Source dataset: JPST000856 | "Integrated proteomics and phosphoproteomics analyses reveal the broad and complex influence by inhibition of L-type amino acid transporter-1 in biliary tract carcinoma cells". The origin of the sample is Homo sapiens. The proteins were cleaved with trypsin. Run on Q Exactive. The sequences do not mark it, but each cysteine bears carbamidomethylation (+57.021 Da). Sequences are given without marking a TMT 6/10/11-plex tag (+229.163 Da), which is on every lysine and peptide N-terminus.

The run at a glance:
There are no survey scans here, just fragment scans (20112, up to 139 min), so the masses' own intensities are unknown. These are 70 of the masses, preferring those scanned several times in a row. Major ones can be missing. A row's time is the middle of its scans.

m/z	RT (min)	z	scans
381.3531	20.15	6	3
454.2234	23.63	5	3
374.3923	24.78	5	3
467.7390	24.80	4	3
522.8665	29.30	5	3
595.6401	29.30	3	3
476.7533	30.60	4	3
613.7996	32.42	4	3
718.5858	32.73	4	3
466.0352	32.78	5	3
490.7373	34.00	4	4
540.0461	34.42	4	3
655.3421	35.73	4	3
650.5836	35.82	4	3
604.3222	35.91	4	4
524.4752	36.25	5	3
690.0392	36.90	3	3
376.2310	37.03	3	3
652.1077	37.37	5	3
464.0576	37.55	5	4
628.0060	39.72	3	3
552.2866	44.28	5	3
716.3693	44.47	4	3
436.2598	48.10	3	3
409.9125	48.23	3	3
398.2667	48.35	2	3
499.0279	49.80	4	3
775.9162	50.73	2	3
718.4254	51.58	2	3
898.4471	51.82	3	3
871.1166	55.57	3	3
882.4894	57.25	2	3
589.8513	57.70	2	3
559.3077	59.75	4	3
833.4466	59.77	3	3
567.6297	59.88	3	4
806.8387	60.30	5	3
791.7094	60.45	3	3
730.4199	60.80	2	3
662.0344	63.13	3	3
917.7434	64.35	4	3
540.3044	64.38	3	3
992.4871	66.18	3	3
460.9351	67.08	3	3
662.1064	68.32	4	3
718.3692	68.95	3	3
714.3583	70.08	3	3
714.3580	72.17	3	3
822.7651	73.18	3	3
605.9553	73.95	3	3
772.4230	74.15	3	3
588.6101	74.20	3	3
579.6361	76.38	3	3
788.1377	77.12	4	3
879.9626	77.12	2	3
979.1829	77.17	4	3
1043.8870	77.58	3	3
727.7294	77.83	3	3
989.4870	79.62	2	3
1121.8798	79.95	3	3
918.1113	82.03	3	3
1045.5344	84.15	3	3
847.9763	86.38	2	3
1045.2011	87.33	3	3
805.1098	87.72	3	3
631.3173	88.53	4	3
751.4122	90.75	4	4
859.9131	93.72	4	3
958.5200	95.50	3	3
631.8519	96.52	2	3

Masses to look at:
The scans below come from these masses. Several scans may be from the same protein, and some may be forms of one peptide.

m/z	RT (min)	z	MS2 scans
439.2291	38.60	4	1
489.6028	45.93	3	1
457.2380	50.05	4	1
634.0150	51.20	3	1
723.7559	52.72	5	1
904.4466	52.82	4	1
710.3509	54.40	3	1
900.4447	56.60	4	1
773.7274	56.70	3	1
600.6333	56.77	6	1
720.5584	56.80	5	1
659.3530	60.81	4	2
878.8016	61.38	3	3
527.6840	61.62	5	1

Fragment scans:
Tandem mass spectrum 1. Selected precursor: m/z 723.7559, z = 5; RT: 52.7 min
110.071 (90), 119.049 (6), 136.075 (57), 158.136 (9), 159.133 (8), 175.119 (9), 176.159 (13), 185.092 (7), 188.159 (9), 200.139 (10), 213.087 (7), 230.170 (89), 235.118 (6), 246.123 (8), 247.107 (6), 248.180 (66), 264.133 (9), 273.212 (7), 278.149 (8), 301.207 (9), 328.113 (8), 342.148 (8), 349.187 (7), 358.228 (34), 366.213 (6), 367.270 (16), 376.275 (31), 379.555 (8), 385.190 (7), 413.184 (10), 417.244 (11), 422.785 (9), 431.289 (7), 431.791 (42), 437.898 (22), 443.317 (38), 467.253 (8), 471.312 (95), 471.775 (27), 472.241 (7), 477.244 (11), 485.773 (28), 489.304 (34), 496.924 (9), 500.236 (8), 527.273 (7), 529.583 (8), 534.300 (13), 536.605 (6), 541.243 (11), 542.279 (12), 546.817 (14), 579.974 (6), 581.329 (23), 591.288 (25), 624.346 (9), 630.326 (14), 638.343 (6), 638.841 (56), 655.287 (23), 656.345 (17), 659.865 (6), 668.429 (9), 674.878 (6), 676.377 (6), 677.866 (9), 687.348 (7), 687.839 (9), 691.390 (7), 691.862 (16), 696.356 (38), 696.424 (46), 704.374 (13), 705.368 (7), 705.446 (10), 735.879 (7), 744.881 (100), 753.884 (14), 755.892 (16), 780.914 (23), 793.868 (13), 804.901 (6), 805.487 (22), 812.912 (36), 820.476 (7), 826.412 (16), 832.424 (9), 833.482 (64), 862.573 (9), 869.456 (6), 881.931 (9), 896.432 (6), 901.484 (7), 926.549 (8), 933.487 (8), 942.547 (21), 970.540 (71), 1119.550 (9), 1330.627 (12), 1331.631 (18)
Peak identities: y1 +K at 376.275; y2(2+) +K at 367.270; y3 +E at 862.573; y3(2+) at 431.791; y4(2+) +D at 489.304; y5(2+) +D at 546.817; y9(2+) at 793.868; y9(3+) at 529.583; b1 +A at 301.207; b2 +G at 358.228; b3 +I at 471.312; b5 +PQ at 696.424; b6 +H at 833.482; b6(2+) at 417.244; b7 +H at 970.540; b7(2+) at 485.773; b8(2+) +P at 534.300; b10(2+) +PM[Oxidation] at 656.345; b10(3+) at 437.898; b11(2+) +A at 691.862; b12(2+) +Q at 755.892; b13(2+) +N at 812.912; b13(3+) at 542.279; b14(2+) +L at 869.456; b14(3+) at 579.974; b15(2+) +Q at 933.487; y3-H2O(2+) at 422.785; y6-H3PO4(2+) at 581.329; y7-H3PO4(2+) at 638.841; y8-H3PO4(2+) at 696.356; y9-H3PO4(2+) at 744.881; y10-H3PO4(2+) at 826.412; a1 at 273.212; a3 at 443.317; a5 at 668.429; a6 at 805.487; a7 at 942.547; PD-CO internal at 185.092; PD internal at 213.087; HP internal at 235.118; PDD internal at 328.113; PPM[Oxidation] internal at 342.148; PPM[Oxidation]A internal at 413.184; PQHH internal at 500.236; PPM[Oxidation]AQ internal at 541.243; PPM[Oxidation]AQN internal at 655.287; immonium H at 110.071; immonium Y at 136.075; intact tag at 230.170
Peptide call: AGIPQHHPPM[Oxidation]AQNLQYPDDS[Phospho]DDEKK, confident
From: Nectin-1 (NECTIN1, Q15223)

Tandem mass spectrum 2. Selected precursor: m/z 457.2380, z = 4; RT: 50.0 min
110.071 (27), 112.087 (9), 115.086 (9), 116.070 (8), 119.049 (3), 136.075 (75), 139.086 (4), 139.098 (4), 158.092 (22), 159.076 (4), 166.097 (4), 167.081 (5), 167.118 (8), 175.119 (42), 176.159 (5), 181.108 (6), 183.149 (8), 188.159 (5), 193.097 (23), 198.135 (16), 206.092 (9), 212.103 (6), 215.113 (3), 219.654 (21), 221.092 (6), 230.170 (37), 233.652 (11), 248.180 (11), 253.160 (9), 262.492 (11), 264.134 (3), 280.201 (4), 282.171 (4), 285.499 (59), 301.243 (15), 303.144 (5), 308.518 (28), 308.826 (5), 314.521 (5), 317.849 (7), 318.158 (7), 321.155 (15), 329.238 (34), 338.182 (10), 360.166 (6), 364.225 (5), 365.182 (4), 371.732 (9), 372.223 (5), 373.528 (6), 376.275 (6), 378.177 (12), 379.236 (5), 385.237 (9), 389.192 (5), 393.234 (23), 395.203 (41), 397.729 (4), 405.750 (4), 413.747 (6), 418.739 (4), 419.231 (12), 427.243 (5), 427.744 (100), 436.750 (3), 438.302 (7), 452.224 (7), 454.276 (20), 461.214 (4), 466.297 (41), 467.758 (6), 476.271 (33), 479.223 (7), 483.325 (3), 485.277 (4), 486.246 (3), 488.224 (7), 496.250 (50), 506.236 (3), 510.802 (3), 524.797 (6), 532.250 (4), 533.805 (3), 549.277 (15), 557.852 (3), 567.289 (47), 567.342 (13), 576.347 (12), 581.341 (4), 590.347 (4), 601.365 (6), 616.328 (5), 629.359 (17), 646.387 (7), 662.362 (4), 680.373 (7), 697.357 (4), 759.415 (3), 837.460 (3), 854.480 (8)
Peak identities: y1 +R at 175.119; y2 +Y at 338.182; y3 +G at 395.203; y4 +T at 496.250; y5 +A at 567.289; y6 +L at 680.373; b1 +V at 329.238; b2 +H at 466.297; b2(2+) at 233.652; b3 +Y at 629.359; b4(2+) +R at 393.234; b4(3+) at 262.492; b5(3+) +S[Phospho] at 318.158; y1-NH3 at 158.092; y2-NH3 at 321.155; y3-NH3 at 378.177; y4-NH3 at 479.223; y5-H2O at 549.277; y6-H2O at 662.362; y7-H2O at 759.415; b5-H3PO4 at 854.480; b5-H3PO4(2+) at 427.744; b6-H3PO4(2+) at 476.271; b7-H3PO4(2+) at 524.797; b8-H3PO4(2+) at 581.341; a1 at 301.243; a2 at 438.302; a3 at 601.365; TG internal at 159.076; GY-CO internal at 193.097; GY internal at 221.092; PPLA internal at 379.236; immonium H at 110.071; immonium R-NH3 at 112.087; immonium Y at 136.075; intact tag at 230.170
Peptide call: VHYRS[Phospho]PPLATGYR, confident
From: Probable RNA-binding protein 23 (RBM23, Q86U06)

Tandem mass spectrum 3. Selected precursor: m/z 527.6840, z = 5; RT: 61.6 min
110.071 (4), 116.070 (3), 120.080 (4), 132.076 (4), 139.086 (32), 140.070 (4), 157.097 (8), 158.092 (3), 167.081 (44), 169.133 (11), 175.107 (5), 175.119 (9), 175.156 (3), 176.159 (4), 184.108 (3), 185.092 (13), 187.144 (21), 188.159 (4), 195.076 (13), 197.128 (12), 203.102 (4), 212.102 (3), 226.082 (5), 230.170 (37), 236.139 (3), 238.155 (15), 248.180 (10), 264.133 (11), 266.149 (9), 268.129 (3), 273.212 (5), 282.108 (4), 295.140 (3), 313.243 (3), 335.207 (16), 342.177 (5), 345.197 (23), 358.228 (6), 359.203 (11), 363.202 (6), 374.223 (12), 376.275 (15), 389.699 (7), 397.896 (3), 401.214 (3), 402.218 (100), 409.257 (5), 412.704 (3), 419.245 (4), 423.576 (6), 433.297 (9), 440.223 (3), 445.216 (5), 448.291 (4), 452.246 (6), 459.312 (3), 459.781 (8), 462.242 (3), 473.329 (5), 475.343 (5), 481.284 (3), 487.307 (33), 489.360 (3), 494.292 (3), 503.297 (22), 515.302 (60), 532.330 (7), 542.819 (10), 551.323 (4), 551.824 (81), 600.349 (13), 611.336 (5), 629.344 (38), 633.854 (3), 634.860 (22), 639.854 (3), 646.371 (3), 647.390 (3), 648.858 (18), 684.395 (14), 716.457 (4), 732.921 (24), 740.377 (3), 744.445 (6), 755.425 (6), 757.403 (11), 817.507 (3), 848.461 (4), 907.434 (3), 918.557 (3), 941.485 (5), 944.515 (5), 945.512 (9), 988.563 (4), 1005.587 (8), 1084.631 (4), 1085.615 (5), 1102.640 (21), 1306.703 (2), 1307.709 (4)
Peak identities: y1 +R at 175.119; y3 +PS at 359.203; y4 +K at 716.457; y5 +T at 817.507; y5(2+) at 409.257; y6 +T at 918.557; y6(2+) at 459.781; y7 +S at 1005.587; y7(2+) at 503.297; y8 +P at 1102.640; y8(2+) at 551.824; y9(2+) +P at 600.349; b1 +D at 345.197; b2 +G at 402.218; b3 +L at 515.302; b4 +N at 629.344; b5 +Q at 757.403; y1-NH3 at 158.092; y3-NH3 at 342.177; y7-NH3 at 988.563; y7-H2O(2+) at 494.292; y8-H2O at 1084.631; y8-NH3 at 1085.615; y8-H2O(2+) at 542.819; y10-H3PO4(2+) at 634.860; y11-H3PO4(2+) at 684.395; y12-H3PO4(2+) at 732.921; b4-H2O at 611.336; b5-NH3 at 740.377; b7-H2O at 941.485; a2 at 374.223; a3 at 487.307; PS-CO internal at 157.097; PS-H2O internal at 167.081; PV-CO internal at 169.133; TT-CO internal at 175.107; PS internal at 185.092; PV internal at 197.128; TT internal at 203.102; TK internal at 459.312; STTK internal at 647.390; PSTTK internal at 744.445; intact tag at 230.170
Peptide call: DGLNQTTIPVS[Phospho]PPSTTKPSR, confident
From: La-related protein 4 (LARP4, Q71RC2)

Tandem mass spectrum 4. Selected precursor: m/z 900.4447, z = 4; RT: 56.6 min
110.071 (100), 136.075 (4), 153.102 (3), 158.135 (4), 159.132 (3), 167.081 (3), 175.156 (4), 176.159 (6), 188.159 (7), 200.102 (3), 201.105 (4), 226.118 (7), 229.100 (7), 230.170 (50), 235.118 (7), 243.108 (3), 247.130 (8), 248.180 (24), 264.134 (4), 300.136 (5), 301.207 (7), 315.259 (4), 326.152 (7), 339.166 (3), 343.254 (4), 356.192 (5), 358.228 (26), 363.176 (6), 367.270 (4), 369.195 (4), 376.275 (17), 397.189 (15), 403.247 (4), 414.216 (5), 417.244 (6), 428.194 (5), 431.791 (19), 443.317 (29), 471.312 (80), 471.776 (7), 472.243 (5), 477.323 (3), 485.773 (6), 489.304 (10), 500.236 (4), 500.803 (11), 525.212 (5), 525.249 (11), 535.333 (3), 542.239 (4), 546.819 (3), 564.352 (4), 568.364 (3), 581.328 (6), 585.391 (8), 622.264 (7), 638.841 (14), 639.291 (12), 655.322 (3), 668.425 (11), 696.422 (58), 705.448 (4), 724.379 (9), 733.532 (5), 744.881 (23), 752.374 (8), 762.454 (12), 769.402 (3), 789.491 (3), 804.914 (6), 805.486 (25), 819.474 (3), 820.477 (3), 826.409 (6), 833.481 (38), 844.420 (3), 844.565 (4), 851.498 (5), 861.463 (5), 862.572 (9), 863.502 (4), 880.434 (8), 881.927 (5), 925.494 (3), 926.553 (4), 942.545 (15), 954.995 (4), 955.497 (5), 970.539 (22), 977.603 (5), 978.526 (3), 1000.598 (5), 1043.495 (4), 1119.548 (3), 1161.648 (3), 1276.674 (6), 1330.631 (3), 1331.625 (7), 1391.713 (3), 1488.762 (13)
Relative to scan 1, this peptide measures about 15.99 Da lighter. The peaks in common include that scan's b7, b7(2+), y1, y2(2+), y3, y3(2+), y4(2+) and y5(2+). Moved by the same mass, divided by the ion's charge: that scan's b13(2+) to 804.914, b14(2+) to 861.463, b15(2+) to 925.494.
Peak identities: y1 +K at 376.275; y2 +K at 733.532; y2(2+) at 367.270; y3 +E at 862.572; y3(2+) at 431.791; y4 +D at 977.603; y4(2+) at 489.304; y5(2+) +D at 546.819; y22(3+) at 1043.495; b1 +A at 301.207; b2 +G at 358.228; b3 +I at 471.312; b4 +P at 568.364; b5 +Q at 696.422; b6 +H at 833.481; b6(2+) at 417.244; b7 +H at 970.539; b7(2+) at 485.773; b13(2+) at 804.914; b14(2+) +L at 861.463; b15(2+) +Q at 925.494; y3-H2O at 844.565; y6-H3PO4 at 1161.648; y6-H3PO4(2+) at 581.328; y7-H3PO4 at 1276.674; y7-H3PO4(2+) at 638.841; y8-H3PO4 at 1391.713; y9-H3PO4 at 1488.762; y9-H3PO4(2+) at 744.881; y10-H3PO4(2+) at 826.409; a3 at 443.317; a5 at 668.425; a6 at 805.486; a7 at 942.545; AQ internal at 200.102; PM-CO internal at 201.105; PQ internal at 226.118; PM internal at 229.100; HP internal at 235.118; QN internal at 243.108; PMA internal at 300.136; PPM internal at 326.152; QNL internal at 356.192; PQH internal at 363.176; PPMA internal at 397.189; PMAQ internal at 428.194; PQHH internal at 500.236; PPMAQ internal at 525.249; PMAQN internal at 542.239; PPMAQN internal at 639.291; PMAQNL internal at 655.322; immonium H at 110.071; immonium Y at 136.075; intact tag at 230.170
Peptide call: AGIPQHHPPMAQNLQYPDDS[Phospho]DDEKK, confident
From: Nectin-1 (NECTIN1, Q15223)

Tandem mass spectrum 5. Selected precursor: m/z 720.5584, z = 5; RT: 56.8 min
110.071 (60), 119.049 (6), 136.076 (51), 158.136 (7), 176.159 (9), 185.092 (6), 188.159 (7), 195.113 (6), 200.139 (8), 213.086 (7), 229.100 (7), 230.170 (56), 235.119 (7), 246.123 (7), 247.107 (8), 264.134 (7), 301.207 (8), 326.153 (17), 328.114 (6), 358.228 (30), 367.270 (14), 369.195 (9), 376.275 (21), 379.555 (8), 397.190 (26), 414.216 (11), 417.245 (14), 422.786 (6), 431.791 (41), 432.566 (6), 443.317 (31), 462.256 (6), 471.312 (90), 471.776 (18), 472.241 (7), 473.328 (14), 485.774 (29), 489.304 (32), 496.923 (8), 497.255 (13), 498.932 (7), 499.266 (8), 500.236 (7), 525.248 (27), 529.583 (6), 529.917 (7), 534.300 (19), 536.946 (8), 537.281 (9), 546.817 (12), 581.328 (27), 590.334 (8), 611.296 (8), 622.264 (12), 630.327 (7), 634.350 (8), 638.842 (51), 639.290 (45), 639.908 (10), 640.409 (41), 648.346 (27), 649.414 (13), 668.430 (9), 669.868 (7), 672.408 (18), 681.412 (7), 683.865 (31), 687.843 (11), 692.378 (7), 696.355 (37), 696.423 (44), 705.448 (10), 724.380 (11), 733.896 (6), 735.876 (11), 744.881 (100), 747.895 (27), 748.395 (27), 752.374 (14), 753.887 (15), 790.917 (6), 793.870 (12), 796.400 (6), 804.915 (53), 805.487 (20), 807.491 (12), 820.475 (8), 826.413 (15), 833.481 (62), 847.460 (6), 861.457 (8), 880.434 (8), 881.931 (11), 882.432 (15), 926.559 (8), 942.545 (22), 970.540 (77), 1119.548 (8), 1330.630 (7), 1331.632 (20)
The same neutral mass as scan 4, in a different charge state and at about the same time. The peaks in common include scan 4's b7(2+), b13(2+), b14(2+), y1, y2(2+), y3(2+), y4(2+) and y5(2+).
Peak identities: y1 +K at 376.275; y2(2+) +K at 367.270; y3(2+) +E at 431.791; y4(2+) +D at 489.304; y5(2+) +D at 546.817; y9(2+) at 793.870; y9(3+) at 529.583; b1 +A at 301.207; b2 +G at 358.228; b3 +I at 471.312; b5 +PQ at 696.423; b6 +H at 833.481; b6(2+) at 417.245; b7 +H at 970.540; b7(2+) at 485.774; b8(2+) +P at 534.300; b10(2+) +PM at 648.346; b10(3+) at 432.566; b11(2+) +A at 683.865; b12(2+) +Q at 747.895; b12(3+) at 498.932; b13(2+) +N at 804.915; b13(3+) at 536.946; b14(2+) +L at 861.457; y3-H2O(2+) at 422.786; y6-H3PO4(2+) at 581.328; y7-H3PO4(2+) at 638.842; y8-H3PO4(2+) at 696.355; y9-H3PO4(2+) at 744.881; y10-H3PO4(2+) at 826.413; b13-NH3(2+) at 796.400; a3 at 443.317; a5 at 668.430; a6 at 805.487; a7 at 942.545; PD-CO internal at 185.092; PP internal at 195.113; PD internal at 213.086; PM internal at 229.100; HP internal at 235.119; PPM internal at 326.153; PDD internal at 328.114; PPMA internal at 397.190; PQHH internal at 500.236; PPMAQ internal at 525.248; PPMAQN internal at 639.290; immonium H at 110.071; immonium Y at 136.076; intact tag at 230.170; b12(3+) M+1 at 499.266; y9(3+) M+1 at 529.917; b13(3+) M+1 at 537.281; b12(2+) M+1 at 748.395
Peptide call: AGIPQHHPPMAQNLQYPDDS[Phospho]DDEKK, confident
From: Nectin-1 (NECTIN1, Q15223)

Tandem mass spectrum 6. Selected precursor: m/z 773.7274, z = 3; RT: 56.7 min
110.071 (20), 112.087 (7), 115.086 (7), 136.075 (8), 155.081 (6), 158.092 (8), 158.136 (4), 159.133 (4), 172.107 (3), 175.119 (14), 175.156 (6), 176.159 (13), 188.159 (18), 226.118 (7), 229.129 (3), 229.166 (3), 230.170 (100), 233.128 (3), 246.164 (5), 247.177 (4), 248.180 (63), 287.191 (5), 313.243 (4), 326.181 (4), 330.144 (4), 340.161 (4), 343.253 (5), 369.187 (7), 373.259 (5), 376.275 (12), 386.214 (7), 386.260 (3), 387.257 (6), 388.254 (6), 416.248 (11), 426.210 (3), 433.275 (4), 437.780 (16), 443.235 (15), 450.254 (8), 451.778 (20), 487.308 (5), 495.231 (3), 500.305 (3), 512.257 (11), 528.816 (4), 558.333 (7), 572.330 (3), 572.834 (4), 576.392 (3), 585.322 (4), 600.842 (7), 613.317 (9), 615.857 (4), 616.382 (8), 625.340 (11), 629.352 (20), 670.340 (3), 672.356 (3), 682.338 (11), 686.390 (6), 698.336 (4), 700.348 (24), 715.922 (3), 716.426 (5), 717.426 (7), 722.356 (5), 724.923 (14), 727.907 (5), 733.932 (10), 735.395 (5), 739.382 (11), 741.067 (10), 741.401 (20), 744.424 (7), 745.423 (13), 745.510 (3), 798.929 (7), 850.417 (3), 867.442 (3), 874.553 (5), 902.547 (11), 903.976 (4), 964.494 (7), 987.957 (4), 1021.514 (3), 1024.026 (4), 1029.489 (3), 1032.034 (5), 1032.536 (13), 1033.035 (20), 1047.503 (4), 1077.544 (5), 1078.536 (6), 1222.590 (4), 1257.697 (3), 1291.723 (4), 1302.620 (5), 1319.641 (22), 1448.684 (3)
Peak identities: y1 +R at 175.119; y4 +PGG at 386.214; y5 +G at 443.235; b1 +W at 416.248; b2(2+) +K at 387.257; b3 +E at 902.547; b3(2+) at 451.778; b4(2+) +P at 500.305; b5(2+) +G at 528.816; b6(2+) +S at 572.330; b7(2+) +G at 600.842; b8 +G at 1257.697; b8(2+) at 629.352; b11(2+) +PQN at 798.929; y1-NH3 at 158.092; y4-NH3 at 369.187; y5-NH3 at 426.210; y6-H3PO4 at 512.257; y7-H3PO4 at 625.340; y8-H3PO4 at 739.382; y9-H3PO4 at 867.442; y10-H3PO4 at 964.494; y11-H3PO4 at 1021.514; y12-H3PO4 at 1078.536; y14-H3PO4 at 1222.590; y15-H3PO4 at 1319.641; y16-H3PO4 at 1448.684; a1 at 388.254; a2 at 745.510; a3 at 874.553; p-H3PO4(3+) at 741.067; PQN internal at 340.161; immonium R-NH3 at 112.087; intact tag at 230.170; b6(2+) M+1 at 572.834; p-H3PO4(3+) M+1 at 741.401
Peptide call: WKEPGSGGPQNLS[Phospho]GPGGR, confident
From: Nonsense-mediated mRNA decay factor SMG9 (SMG9, Q9H0W8)

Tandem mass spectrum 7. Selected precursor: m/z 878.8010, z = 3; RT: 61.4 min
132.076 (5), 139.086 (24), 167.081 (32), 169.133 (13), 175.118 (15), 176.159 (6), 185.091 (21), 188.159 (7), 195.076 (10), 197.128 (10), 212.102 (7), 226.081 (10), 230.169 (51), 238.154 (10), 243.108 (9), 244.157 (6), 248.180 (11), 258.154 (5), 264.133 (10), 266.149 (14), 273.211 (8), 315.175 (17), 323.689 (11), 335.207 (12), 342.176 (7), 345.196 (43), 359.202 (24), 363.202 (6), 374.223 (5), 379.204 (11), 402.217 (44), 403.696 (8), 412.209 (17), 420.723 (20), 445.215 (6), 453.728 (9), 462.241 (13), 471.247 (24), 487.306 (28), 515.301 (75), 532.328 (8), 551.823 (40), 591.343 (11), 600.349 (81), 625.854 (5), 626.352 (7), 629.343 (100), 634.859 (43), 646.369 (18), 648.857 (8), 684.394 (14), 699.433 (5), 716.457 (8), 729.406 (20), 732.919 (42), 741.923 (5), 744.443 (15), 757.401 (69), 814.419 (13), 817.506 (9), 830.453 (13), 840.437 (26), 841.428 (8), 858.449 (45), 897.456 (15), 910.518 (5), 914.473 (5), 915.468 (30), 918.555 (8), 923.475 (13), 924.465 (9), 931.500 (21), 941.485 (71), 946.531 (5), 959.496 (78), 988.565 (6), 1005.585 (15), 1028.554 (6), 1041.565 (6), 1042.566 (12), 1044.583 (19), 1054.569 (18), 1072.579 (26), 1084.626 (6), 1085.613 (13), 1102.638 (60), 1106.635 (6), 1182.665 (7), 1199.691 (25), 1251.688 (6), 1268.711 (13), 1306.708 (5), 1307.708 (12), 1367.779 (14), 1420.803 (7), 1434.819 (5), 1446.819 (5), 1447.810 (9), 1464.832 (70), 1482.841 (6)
The same neutral mass as scan 3, in a different charge state and at about the same time. Recurring here: scan 3's y3, y4, y5, y6, y7, y8, y8(2+) and y9(2+).
Peak identities: y1 +R at 175.118; y3 +PS at 359.202; y4 +K at 716.457; y5 +T at 817.506; y6 +T at 918.555; y7 +S at 1005.585; y8 +P at 1102.638; y8(2+) at 551.823; y9 +P at 1199.691; y9(2+) at 600.349; b1 +D at 345.196; b2 +G at 402.217; b3 +L at 515.301; b4 +N at 629.343; b5 +Q at 757.401; b6 +T at 858.449; b7 +T at 959.496; b8 +I at 1072.579; b10 +PV at 1268.711; y3-NH3 at 342.176; y4-NH3 at 699.433; y7-NH3 at 988.565; y8-H2O at 1084.626; y8-NH3 at 1085.613; y9-NH3 at 1182.665; y9-H2O(2+) at 591.343; y10-H3PO4(2+) at 634.859; y11-H3PO4 at 1367.779; y11-H3PO4(2+) at 684.394; y12-H3PO4 at 1464.832; y12-H3PO4(2+) at 732.919; b6-H2O at 840.437; b6-NH3 at 841.428; b7-H2O at 941.485; b8-H2O at 1054.569; a2 at 374.223; a3 at 487.306; a5 at 729.406; a6 at 830.453; a7 at 931.500; a8 at 1044.583; PS-H2O internal at 167.081; PV-CO internal at 169.133; PS internal at 185.091; PV internal at 197.128; NQ internal at 243.108; PSTTK internal at 744.443; intact tag at 230.169
Peptide call: DGLNQTTIPVS[Phospho]PPSTTKPSR, confident
From: La-related protein 4 (LARP4, Q71RC2)

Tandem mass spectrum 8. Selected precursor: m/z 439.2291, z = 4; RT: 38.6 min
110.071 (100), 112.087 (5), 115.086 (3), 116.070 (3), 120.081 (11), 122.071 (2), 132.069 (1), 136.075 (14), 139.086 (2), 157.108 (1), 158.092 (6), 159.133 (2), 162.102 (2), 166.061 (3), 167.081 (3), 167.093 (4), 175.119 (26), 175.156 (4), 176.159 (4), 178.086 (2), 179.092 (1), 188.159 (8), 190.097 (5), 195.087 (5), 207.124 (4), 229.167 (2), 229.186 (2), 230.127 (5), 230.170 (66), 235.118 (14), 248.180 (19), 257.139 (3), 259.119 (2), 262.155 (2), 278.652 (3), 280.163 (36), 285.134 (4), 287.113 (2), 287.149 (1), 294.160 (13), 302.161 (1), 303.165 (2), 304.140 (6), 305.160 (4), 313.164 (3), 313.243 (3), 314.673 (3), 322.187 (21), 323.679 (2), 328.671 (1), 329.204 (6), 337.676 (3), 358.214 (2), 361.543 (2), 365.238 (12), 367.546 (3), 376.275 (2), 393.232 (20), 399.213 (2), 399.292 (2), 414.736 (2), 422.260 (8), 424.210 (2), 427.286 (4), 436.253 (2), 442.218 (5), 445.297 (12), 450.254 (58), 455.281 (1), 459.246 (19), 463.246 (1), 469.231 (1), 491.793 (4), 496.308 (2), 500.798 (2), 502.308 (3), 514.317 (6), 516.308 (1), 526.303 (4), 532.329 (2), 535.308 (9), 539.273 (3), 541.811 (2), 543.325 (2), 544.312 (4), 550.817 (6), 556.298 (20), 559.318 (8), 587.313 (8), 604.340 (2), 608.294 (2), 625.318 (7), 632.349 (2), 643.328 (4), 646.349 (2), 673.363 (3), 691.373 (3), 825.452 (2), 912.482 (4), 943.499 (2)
Peak identities: y1 +R at 175.119; y2 +F at 322.187; y3 +H at 459.246; y3(2+) at 230.127; y4 +P at 556.298; y4(2+) at 278.652; b1 +Y at 393.232; b2 +G at 450.254; b3 +H at 587.313; b3(2+) at 294.160; b4(2+) +S at 337.676; b5(2+) +K at 516.308; y1-H2O at 157.108; y1-NH3 at 158.092; y2-NH3 at 305.160; y3-NH3 at 442.218; y4-NH3 at 539.273; y5-H3PO4 at 625.318; y5-H3PO4(2+) at 313.164; y6-H3PO4(2+) at 491.793; y7-H3PO4(2+) at 535.308; y9-H3PO4(2+) at 632.349; b4-H2O(2+) at 328.671; b6-H3PO4(2+) at 550.817; a1 at 365.238; a2 at 422.260; a3 at 559.318; p-H3PO4(4+) at 414.736; GH-CO internal at 167.093; GH internal at 195.087; PH-CO internal at 207.124; PH internal at 235.118; HF-CO internal at 257.139; HF internal at 285.134; SK-H2O internal at 427.286; SK internal at 445.297; immonium H at 110.071; immonium R-NH3 at 112.087; immonium F at 120.081; immonium Y at 136.075; intact tag at 230.170
Peptide call: YGHSKS[Phospho]PHFR, leaning; YGHS[Phospho]KSPHFR, doubtful
Positional isomers that this scan does not fully resolve.
From: Probable RNA-binding protein 23 (RBM23, Q86U06)

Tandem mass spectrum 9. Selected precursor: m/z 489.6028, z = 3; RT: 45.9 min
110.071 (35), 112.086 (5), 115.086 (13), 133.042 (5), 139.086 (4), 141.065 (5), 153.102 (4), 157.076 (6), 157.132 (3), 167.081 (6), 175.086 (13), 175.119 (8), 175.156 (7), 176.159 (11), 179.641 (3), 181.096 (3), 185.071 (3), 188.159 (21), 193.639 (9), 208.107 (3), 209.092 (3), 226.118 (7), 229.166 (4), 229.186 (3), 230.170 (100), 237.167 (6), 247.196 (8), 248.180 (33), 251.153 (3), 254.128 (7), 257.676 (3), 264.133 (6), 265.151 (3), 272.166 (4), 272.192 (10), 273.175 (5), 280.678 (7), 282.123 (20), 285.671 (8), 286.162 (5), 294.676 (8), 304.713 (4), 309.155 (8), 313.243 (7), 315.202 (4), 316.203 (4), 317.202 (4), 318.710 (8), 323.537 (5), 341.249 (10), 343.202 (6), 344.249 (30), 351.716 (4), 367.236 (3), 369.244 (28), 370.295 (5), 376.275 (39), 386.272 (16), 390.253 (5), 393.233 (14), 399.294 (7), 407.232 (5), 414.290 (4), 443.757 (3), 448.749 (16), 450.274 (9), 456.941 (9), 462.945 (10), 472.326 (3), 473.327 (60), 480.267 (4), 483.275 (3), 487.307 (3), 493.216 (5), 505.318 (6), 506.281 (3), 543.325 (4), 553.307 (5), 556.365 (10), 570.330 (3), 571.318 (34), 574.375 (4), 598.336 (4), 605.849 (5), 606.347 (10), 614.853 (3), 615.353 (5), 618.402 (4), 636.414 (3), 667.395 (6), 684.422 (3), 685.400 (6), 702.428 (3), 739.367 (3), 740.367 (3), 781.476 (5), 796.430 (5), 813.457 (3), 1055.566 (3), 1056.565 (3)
Peak identities: y1 +K at 376.275; y2 +P at 473.327; y2(2+) at 237.167; b1 +R at 386.272; b1(2+) at 193.639; b3 +HL at 636.414; b3(2+) at 318.710; b2-H2O at 505.318; b3-H2O at 618.402; p-H3PO4(3+) at 456.941; immonium H at 110.071; immonium R-NH3 at 112.086; intact tag at 230.170
Peptide call: RHLY[Phospho]DPK, fairly confident
From: Calponin-1 (CNN1, P51911) (or a close relative)

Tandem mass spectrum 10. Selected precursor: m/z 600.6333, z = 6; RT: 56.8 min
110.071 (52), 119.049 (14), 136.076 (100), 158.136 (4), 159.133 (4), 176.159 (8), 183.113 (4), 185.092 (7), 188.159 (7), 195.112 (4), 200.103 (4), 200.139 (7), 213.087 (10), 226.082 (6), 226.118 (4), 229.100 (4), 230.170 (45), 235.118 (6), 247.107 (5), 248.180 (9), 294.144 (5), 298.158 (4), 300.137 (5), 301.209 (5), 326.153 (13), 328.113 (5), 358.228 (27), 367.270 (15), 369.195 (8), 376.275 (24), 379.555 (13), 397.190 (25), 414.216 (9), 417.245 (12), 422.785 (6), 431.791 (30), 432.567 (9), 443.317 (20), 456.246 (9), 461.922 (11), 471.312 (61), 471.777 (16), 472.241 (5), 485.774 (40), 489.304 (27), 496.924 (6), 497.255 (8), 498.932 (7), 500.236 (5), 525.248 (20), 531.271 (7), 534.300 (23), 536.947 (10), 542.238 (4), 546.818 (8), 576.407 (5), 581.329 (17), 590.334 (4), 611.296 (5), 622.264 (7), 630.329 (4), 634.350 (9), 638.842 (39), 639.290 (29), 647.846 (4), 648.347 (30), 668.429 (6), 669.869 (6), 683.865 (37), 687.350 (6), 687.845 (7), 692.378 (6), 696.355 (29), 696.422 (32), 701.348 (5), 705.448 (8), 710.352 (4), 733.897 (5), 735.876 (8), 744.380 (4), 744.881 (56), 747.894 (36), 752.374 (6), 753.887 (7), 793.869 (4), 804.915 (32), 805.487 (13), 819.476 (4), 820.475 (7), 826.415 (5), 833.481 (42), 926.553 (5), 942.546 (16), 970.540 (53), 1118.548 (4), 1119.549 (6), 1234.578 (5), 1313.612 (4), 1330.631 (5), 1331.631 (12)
The same neutral mass as scan 5, in a different charge state and at about the same time. The peaks in common include scan 5's b13(2+), b13(3+), y1, y2(2+), y3(2+), y4(2+), y5(2+) and y9(2+).
Peak identities: y1 +K at 376.275; y2(2+) +K at 367.270; y3(2+) +E at 431.791; y4(2+) +D at 489.304; y5(2+) +D at 546.818; y9(2+) at 793.869; b1 +A at 301.209; b2 +G at 358.228; b3 +I at 471.312; b5 +PQ at 696.422; b6 +H at 833.481; b6(2+) at 417.245; b7 +H at 970.540; b7(2+) at 485.774; b8(2+) +P at 534.300; b10(2+) +PM at 648.347; b10(3+) at 432.567; b11(2+) +A at 683.865; b11(3+) at 456.246; b12(2+) +Q at 747.894; b12(3+) at 498.932; b13(2+) +N at 804.915; b13(3+) at 536.947; y3-H2O(2+) at 422.785; y6-H3PO4(2+) at 581.329; y7-H3PO4(2+) at 638.842; y8-H3PO4(2+) at 696.355; y9-H3PO4(2+) at 744.881; y10-H3PO4(2+) at 826.415; a3 at 443.317; a5 at 668.429; a6 at 805.487; a7 at 942.546; PD-CO internal at 185.092; PP internal at 195.112; AQ internal at 200.103; PD internal at 213.087; PQ internal at 226.118; PM internal at 229.100; HP internal at 235.118; PMA internal at 300.137; PPM internal at 326.153; PDD internal at 328.113; PPMA internal at 397.190; PQHH internal at 500.236; PPMAQ internal at 525.248; PMAQN internal at 542.238; PPMAQN internal at 639.290; immonium H at 110.071; immonium Y at 136.076; intact tag at 230.170
Peptide call: AGIPQHHPPMAQNLQYPDDS[Phospho]DDEKK, confident
From: Nectin-1 (NECTIN1, Q15223)

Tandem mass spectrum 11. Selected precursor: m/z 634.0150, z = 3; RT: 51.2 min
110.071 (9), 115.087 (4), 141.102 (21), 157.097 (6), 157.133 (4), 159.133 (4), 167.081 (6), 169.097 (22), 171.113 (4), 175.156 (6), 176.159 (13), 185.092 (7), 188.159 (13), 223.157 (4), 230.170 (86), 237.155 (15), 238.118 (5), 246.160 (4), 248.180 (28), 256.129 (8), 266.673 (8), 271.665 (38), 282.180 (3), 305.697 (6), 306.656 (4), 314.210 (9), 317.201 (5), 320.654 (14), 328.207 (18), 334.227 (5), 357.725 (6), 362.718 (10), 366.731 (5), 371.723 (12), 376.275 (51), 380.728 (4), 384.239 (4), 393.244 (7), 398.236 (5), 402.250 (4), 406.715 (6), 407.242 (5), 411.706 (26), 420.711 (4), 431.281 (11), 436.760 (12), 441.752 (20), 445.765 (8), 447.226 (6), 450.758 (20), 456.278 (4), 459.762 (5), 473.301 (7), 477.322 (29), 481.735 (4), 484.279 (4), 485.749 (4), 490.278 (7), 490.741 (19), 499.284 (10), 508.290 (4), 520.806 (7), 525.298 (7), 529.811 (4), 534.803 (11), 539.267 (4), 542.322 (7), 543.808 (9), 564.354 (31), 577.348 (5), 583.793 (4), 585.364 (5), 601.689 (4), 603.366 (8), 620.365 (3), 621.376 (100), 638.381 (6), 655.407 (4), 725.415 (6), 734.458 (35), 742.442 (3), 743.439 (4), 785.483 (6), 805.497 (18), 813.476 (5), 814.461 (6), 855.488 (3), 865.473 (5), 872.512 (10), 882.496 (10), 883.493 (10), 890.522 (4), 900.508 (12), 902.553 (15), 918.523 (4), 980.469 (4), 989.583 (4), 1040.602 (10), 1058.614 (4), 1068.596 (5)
Peak identities: y1 +K at 376.275; y2 +T at 477.322; y3 +S at 564.354; y4 +G at 621.376; y5 +L at 734.458; y6 +A at 805.497; y7 +P at 902.553; y8 +S at 989.583; b1 +S at 317.201; b2 +R at 473.301; b2(2+) at 237.155; b3(2+) +S[Phospho] at 320.654; b5(2+) +LS at 420.711; b9(2+) at 583.793; y4-H2O at 603.366; b2-NH3 at 456.278; b3-H3PO4 at 542.322; b3-H3PO4(2+) at 271.665; b4-H3PO4 at 655.407; b4-H3PO4(2+) at 328.207; b5-H3PO4 at 742.442; b5-H3PO4(2+) at 371.723; b5-H2O(2+) at 411.706; b6-H3PO4 at 813.476; b6-H3PO4(2+) at 407.242; b6-H2O(2+) at 447.226; b7-H3PO4 at 900.508; b7-H2O at 980.469; b7-H3PO4(2+) at 450.758; b7-H2O(2+) at 490.741; b8-H3PO4(2+) at 499.284; b8-H2O(2+) at 539.267; b9-H3PO4 at 1068.596; b9-H3PO4(2+) at 534.803; PA-CO internal at 141.102; SP-CO internal at 157.097; SP-H2O internal at 167.081; PA internal at 169.097; LG internal at 171.113; SP internal at 185.092; ASP-H2O internal at 238.118; ASP internal at 256.129; PAL internal at 282.180; intact tag at 230.170
Peptide call: SRS[Phospho]LSASPALGSTK, confident
From: NAD kinase (NADK, O95544)

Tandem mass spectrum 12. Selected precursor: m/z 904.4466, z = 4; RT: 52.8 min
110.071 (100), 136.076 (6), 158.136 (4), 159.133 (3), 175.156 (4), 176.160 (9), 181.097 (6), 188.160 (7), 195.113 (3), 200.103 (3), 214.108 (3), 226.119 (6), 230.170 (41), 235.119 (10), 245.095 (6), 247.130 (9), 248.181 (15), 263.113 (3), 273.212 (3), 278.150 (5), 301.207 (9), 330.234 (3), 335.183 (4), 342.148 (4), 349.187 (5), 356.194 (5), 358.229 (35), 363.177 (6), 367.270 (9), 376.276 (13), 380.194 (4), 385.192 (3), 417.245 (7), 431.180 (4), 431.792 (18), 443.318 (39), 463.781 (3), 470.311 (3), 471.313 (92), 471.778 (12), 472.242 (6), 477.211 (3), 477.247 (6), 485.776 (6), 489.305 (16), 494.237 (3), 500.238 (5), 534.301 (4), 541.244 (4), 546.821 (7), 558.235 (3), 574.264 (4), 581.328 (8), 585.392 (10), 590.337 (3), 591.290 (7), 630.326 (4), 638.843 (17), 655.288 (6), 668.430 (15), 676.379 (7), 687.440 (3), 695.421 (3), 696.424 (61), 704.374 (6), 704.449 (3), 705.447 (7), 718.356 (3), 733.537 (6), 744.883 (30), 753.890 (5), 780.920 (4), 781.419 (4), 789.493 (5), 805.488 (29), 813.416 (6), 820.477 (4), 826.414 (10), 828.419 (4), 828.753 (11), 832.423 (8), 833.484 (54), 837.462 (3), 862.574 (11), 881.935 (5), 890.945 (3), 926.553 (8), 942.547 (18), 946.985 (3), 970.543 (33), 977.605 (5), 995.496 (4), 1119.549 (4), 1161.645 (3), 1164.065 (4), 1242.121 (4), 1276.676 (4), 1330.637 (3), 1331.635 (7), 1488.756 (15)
Same neutral mass as scan 1, in a different charge state and at about the same time. Recurring here: that scan's b7(2+), b8(2+), y1, y2(2+), y3, y3(2+), y4(2+) and y5(2+).
Peak identities: y1 +K at 376.276; y2 +K at 733.537; y2(2+) at 367.270; y3 +E at 862.574; y3(2+) at 431.792; y4 +D at 977.605; y4(2+) at 489.305; y5(2+) +D at 546.821; b1 +A at 301.207; b2 +G at 358.229; b3 +I at 471.313; b5 +PQ at 696.424; b6 +H at 833.484; b6(2+) at 417.245; b7 +H at 970.543; b7(2+) at 485.776; b8(2+) +P at 534.301; y6-H3PO4 at 1161.645; y6-H3PO4(2+) at 581.328; y7-H3PO4 at 1276.676; y7-H3PO4(2+) at 638.843; y9-H3PO4 at 1488.756; y9-H3PO4(2+) at 744.883; y10-H3PO4(2+) at 826.414; y12-H3PO4(2+) at 946.985; a1 at 273.212; a2 at 330.234; a3 at 443.318; a5 at 668.430; a6 at 805.488; a7 at 942.547; PP internal at 195.113; AQ internal at 200.103; PQ internal at 226.119; HP internal at 235.119; PM[Oxidation] internal at 245.095; PPM[Oxidation] internal at 342.148; QNL internal at 356.194; PQH internal at 363.177; PQHH internal at 500.238; PPM[Oxidation]AQ internal at 541.244; PM[Oxidation]AQN internal at 558.235; PPM[Oxidation]AQN internal at 655.288; immonium H at 110.071; immonium Y at 136.076; intact tag at 230.170
Peptide call: AGIPQHHPPM[Oxidation]AQNLQYPDDS[Phospho]DDEKK, confident
From: Nectin-1 (NECTIN1, Q15223)

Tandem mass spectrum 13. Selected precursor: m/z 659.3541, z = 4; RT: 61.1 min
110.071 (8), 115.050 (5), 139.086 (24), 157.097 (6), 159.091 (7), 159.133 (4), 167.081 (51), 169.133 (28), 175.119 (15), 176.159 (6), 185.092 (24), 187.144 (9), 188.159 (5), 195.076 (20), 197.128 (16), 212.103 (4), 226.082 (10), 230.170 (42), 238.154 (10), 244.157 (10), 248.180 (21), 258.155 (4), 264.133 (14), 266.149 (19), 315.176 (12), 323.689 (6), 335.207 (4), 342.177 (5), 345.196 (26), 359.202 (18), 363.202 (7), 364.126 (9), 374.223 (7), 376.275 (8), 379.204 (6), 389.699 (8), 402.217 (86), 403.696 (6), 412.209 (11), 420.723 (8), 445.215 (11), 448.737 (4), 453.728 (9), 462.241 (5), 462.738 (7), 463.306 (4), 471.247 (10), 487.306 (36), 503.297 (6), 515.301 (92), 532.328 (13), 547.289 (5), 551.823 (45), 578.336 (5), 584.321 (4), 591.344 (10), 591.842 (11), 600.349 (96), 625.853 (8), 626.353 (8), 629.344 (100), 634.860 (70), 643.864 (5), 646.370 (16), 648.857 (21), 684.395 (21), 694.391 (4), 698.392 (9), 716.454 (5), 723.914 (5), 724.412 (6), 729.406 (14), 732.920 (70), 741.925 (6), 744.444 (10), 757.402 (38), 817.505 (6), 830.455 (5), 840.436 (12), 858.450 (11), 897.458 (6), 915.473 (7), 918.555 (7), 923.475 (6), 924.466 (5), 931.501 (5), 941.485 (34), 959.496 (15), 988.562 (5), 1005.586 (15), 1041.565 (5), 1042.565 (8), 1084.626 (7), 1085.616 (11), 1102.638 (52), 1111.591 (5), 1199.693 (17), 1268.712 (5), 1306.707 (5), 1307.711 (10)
The same neutral mass as scan 3, at another charge. The peaks in common include that scan's y4, y5, y6, y7, y7(2+), y8, y8(2+) and y9(2+).
Peak identities: y1 +R at 175.119; y3 +PS at 359.202; y4 +K at 716.454; y5 +T at 817.505; y6 +T at 918.555; y7 +S at 1005.586; y7(2+) at 503.297; y8 +P at 1102.638; y8(2+) at 551.823; y9 +P at 1199.693; y9(2+) at 600.349; b1 +D at 345.196; b2 +G at 402.217; b3 +L at 515.301; b4 +N at 629.344; b5 +Q at 757.402; b6 +T at 858.450; b7 +T at 959.496; b10 +IPV at 1268.712; y3-NH3 at 342.177; y7-NH3 at 988.562; y8-H2O at 1084.626; y8-NH3 at 1085.616; y9-H2O(2+) at 591.344; y9-NH3(2+) at 591.842; y11-H3PO4(2+) at 684.395; y12-H3PO4(2+) at 732.920; b6-H2O at 840.436; b7-H2O at 941.485; a2 at 374.223; a3 at 487.306; a5 at 729.406; a6 at 830.455; a7 at 931.501; p-H3PO4(4+) at 634.860; PS-CO internal at 157.097; PS-H2O internal at 167.081; PV-CO internal at 169.133; PS internal at 185.092; PV internal at 197.128; PVS[Phospho] internal at 364.126; PSTTK internal at 744.444; intact tag at 230.170
Peptide call: DGLNQTTIPVS[Phospho]PPSTTKPSR, confident
From: La-related protein 4 (LARP4, Q71RC2)

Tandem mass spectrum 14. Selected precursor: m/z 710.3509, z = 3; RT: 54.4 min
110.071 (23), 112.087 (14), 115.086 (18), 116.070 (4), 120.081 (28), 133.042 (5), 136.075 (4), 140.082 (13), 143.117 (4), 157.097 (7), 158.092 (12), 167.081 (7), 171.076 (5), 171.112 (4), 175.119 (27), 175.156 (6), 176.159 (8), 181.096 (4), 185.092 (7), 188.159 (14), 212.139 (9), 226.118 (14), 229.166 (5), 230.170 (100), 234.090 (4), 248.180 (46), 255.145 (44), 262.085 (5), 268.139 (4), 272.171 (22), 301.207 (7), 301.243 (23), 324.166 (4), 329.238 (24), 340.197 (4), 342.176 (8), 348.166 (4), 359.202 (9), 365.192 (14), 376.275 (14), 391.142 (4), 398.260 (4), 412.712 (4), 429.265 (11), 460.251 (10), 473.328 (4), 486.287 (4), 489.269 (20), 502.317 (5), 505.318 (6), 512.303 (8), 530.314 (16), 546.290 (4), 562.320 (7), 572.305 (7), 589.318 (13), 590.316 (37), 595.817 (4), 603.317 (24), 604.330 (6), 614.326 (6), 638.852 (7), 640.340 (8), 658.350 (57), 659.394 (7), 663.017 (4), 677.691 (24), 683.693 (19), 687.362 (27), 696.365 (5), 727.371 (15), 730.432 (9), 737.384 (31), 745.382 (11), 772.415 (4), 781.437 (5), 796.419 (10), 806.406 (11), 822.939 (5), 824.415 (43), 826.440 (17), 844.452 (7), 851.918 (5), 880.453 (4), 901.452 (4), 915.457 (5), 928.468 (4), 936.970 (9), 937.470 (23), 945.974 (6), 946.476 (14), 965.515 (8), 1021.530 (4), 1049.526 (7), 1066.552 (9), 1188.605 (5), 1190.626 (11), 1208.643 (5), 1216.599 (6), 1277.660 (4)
Peak identities: y1 +R at 175.119; y2 +P at 272.171; y3 +S at 359.202; y4 +T at 460.251; y6 +PT at 658.350; b1 +V at 329.238; b2 +C at 489.269; b3 +T at 590.316; b4 +F at 737.384; b5 +S at 824.415; b7 +PQ at 1049.526; b8(2+) +R at 603.317; y1-NH3 at 158.092; y2-NH3 at 255.145; y3-NH3 at 342.176; y6-H2O at 640.340; y7-H3PO4 at 727.371; y8-H3PO4 at 826.440; y11-H3PO4(2+) at 604.330; y15-H3PO4(2+) at 851.918; b3-H2O at 572.305; b5-H2O at 806.406; b8-NH3 at 1188.605; b10-H3PO4(2+) at 687.362; b14-H3PO4(2+) at 880.453; a1 at 301.243; a3 at 562.320; a5 at 796.419; a7 at 1021.530; p-H3PO4(3+) at 677.691; SP-CO internal at 157.097; SP-H2O internal at 167.081; SP internal at 185.092; PQ internal at 226.118; CT-CO internal at 234.090; CT internal at 262.085; immonium R-NH3 at 112.087; immonium F at 120.081; immonium C(cam) at 133.042; intact tag at 230.170
Peptide call: VCTFSPQRVS[Phospho]PTTSPR, confident
From: GAS2-like protein 1 (GAS2L1, Q99501)

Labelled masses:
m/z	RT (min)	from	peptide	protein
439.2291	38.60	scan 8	YGHSKS[Phospho]PHFR (site uncertain)	RBM23
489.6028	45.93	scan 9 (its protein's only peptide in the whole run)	RHLY[Phospho]DPK	CNN1 (or a close relative) (rests on one peptide)
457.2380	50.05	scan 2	VHYRS[Phospho]PPLATGYR	RBM23
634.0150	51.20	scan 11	SRS[Phospho]LSASPALGSTK	NADK
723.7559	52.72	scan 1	AGIPQHHPPM[Oxidation]AQNLQYPDDS[Phospho]DDEKK	NECTIN1
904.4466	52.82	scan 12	AGIPQHHPPM[Oxidation]AQNLQYPDDS[Phospho]DDEKK	NECTIN1
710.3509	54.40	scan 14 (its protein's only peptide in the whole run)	VCTFSPQRVS[Phospho]PTTSPR	GAS2L1 (rests on one peptide)
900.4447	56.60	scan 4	AGIPQHHPPMAQNLQYPDDS[Phospho]DDEKK	NECTIN1
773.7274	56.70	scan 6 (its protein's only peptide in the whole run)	WKEPGSGGPQNLS[Phospho]GPGGR	SMG9 (rests on one peptide)
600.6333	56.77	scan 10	AGIPQHHPPMAQNLQYPDDS[Phospho]DDEKK	NECTIN1
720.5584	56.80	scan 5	AGIPQHHPPMAQNLQYPDDS[Phospho]DDEKK	NECTIN1
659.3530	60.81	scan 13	DGLNQTTIPVS[Phospho]PPSTTKPSR	LARP4
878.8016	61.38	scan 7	DGLNQTTIPVS[Phospho]PPSTTKPSR	LARP4
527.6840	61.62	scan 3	DGLNQTTIPVS[Phospho]PPSTTKPSR	LARP4

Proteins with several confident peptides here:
- Scans 2 and 8: 2 peptides of Probable RNA-binding protein 23 (RBM23, Q86U06). These scans cover residues 124-146 of its 439 residues.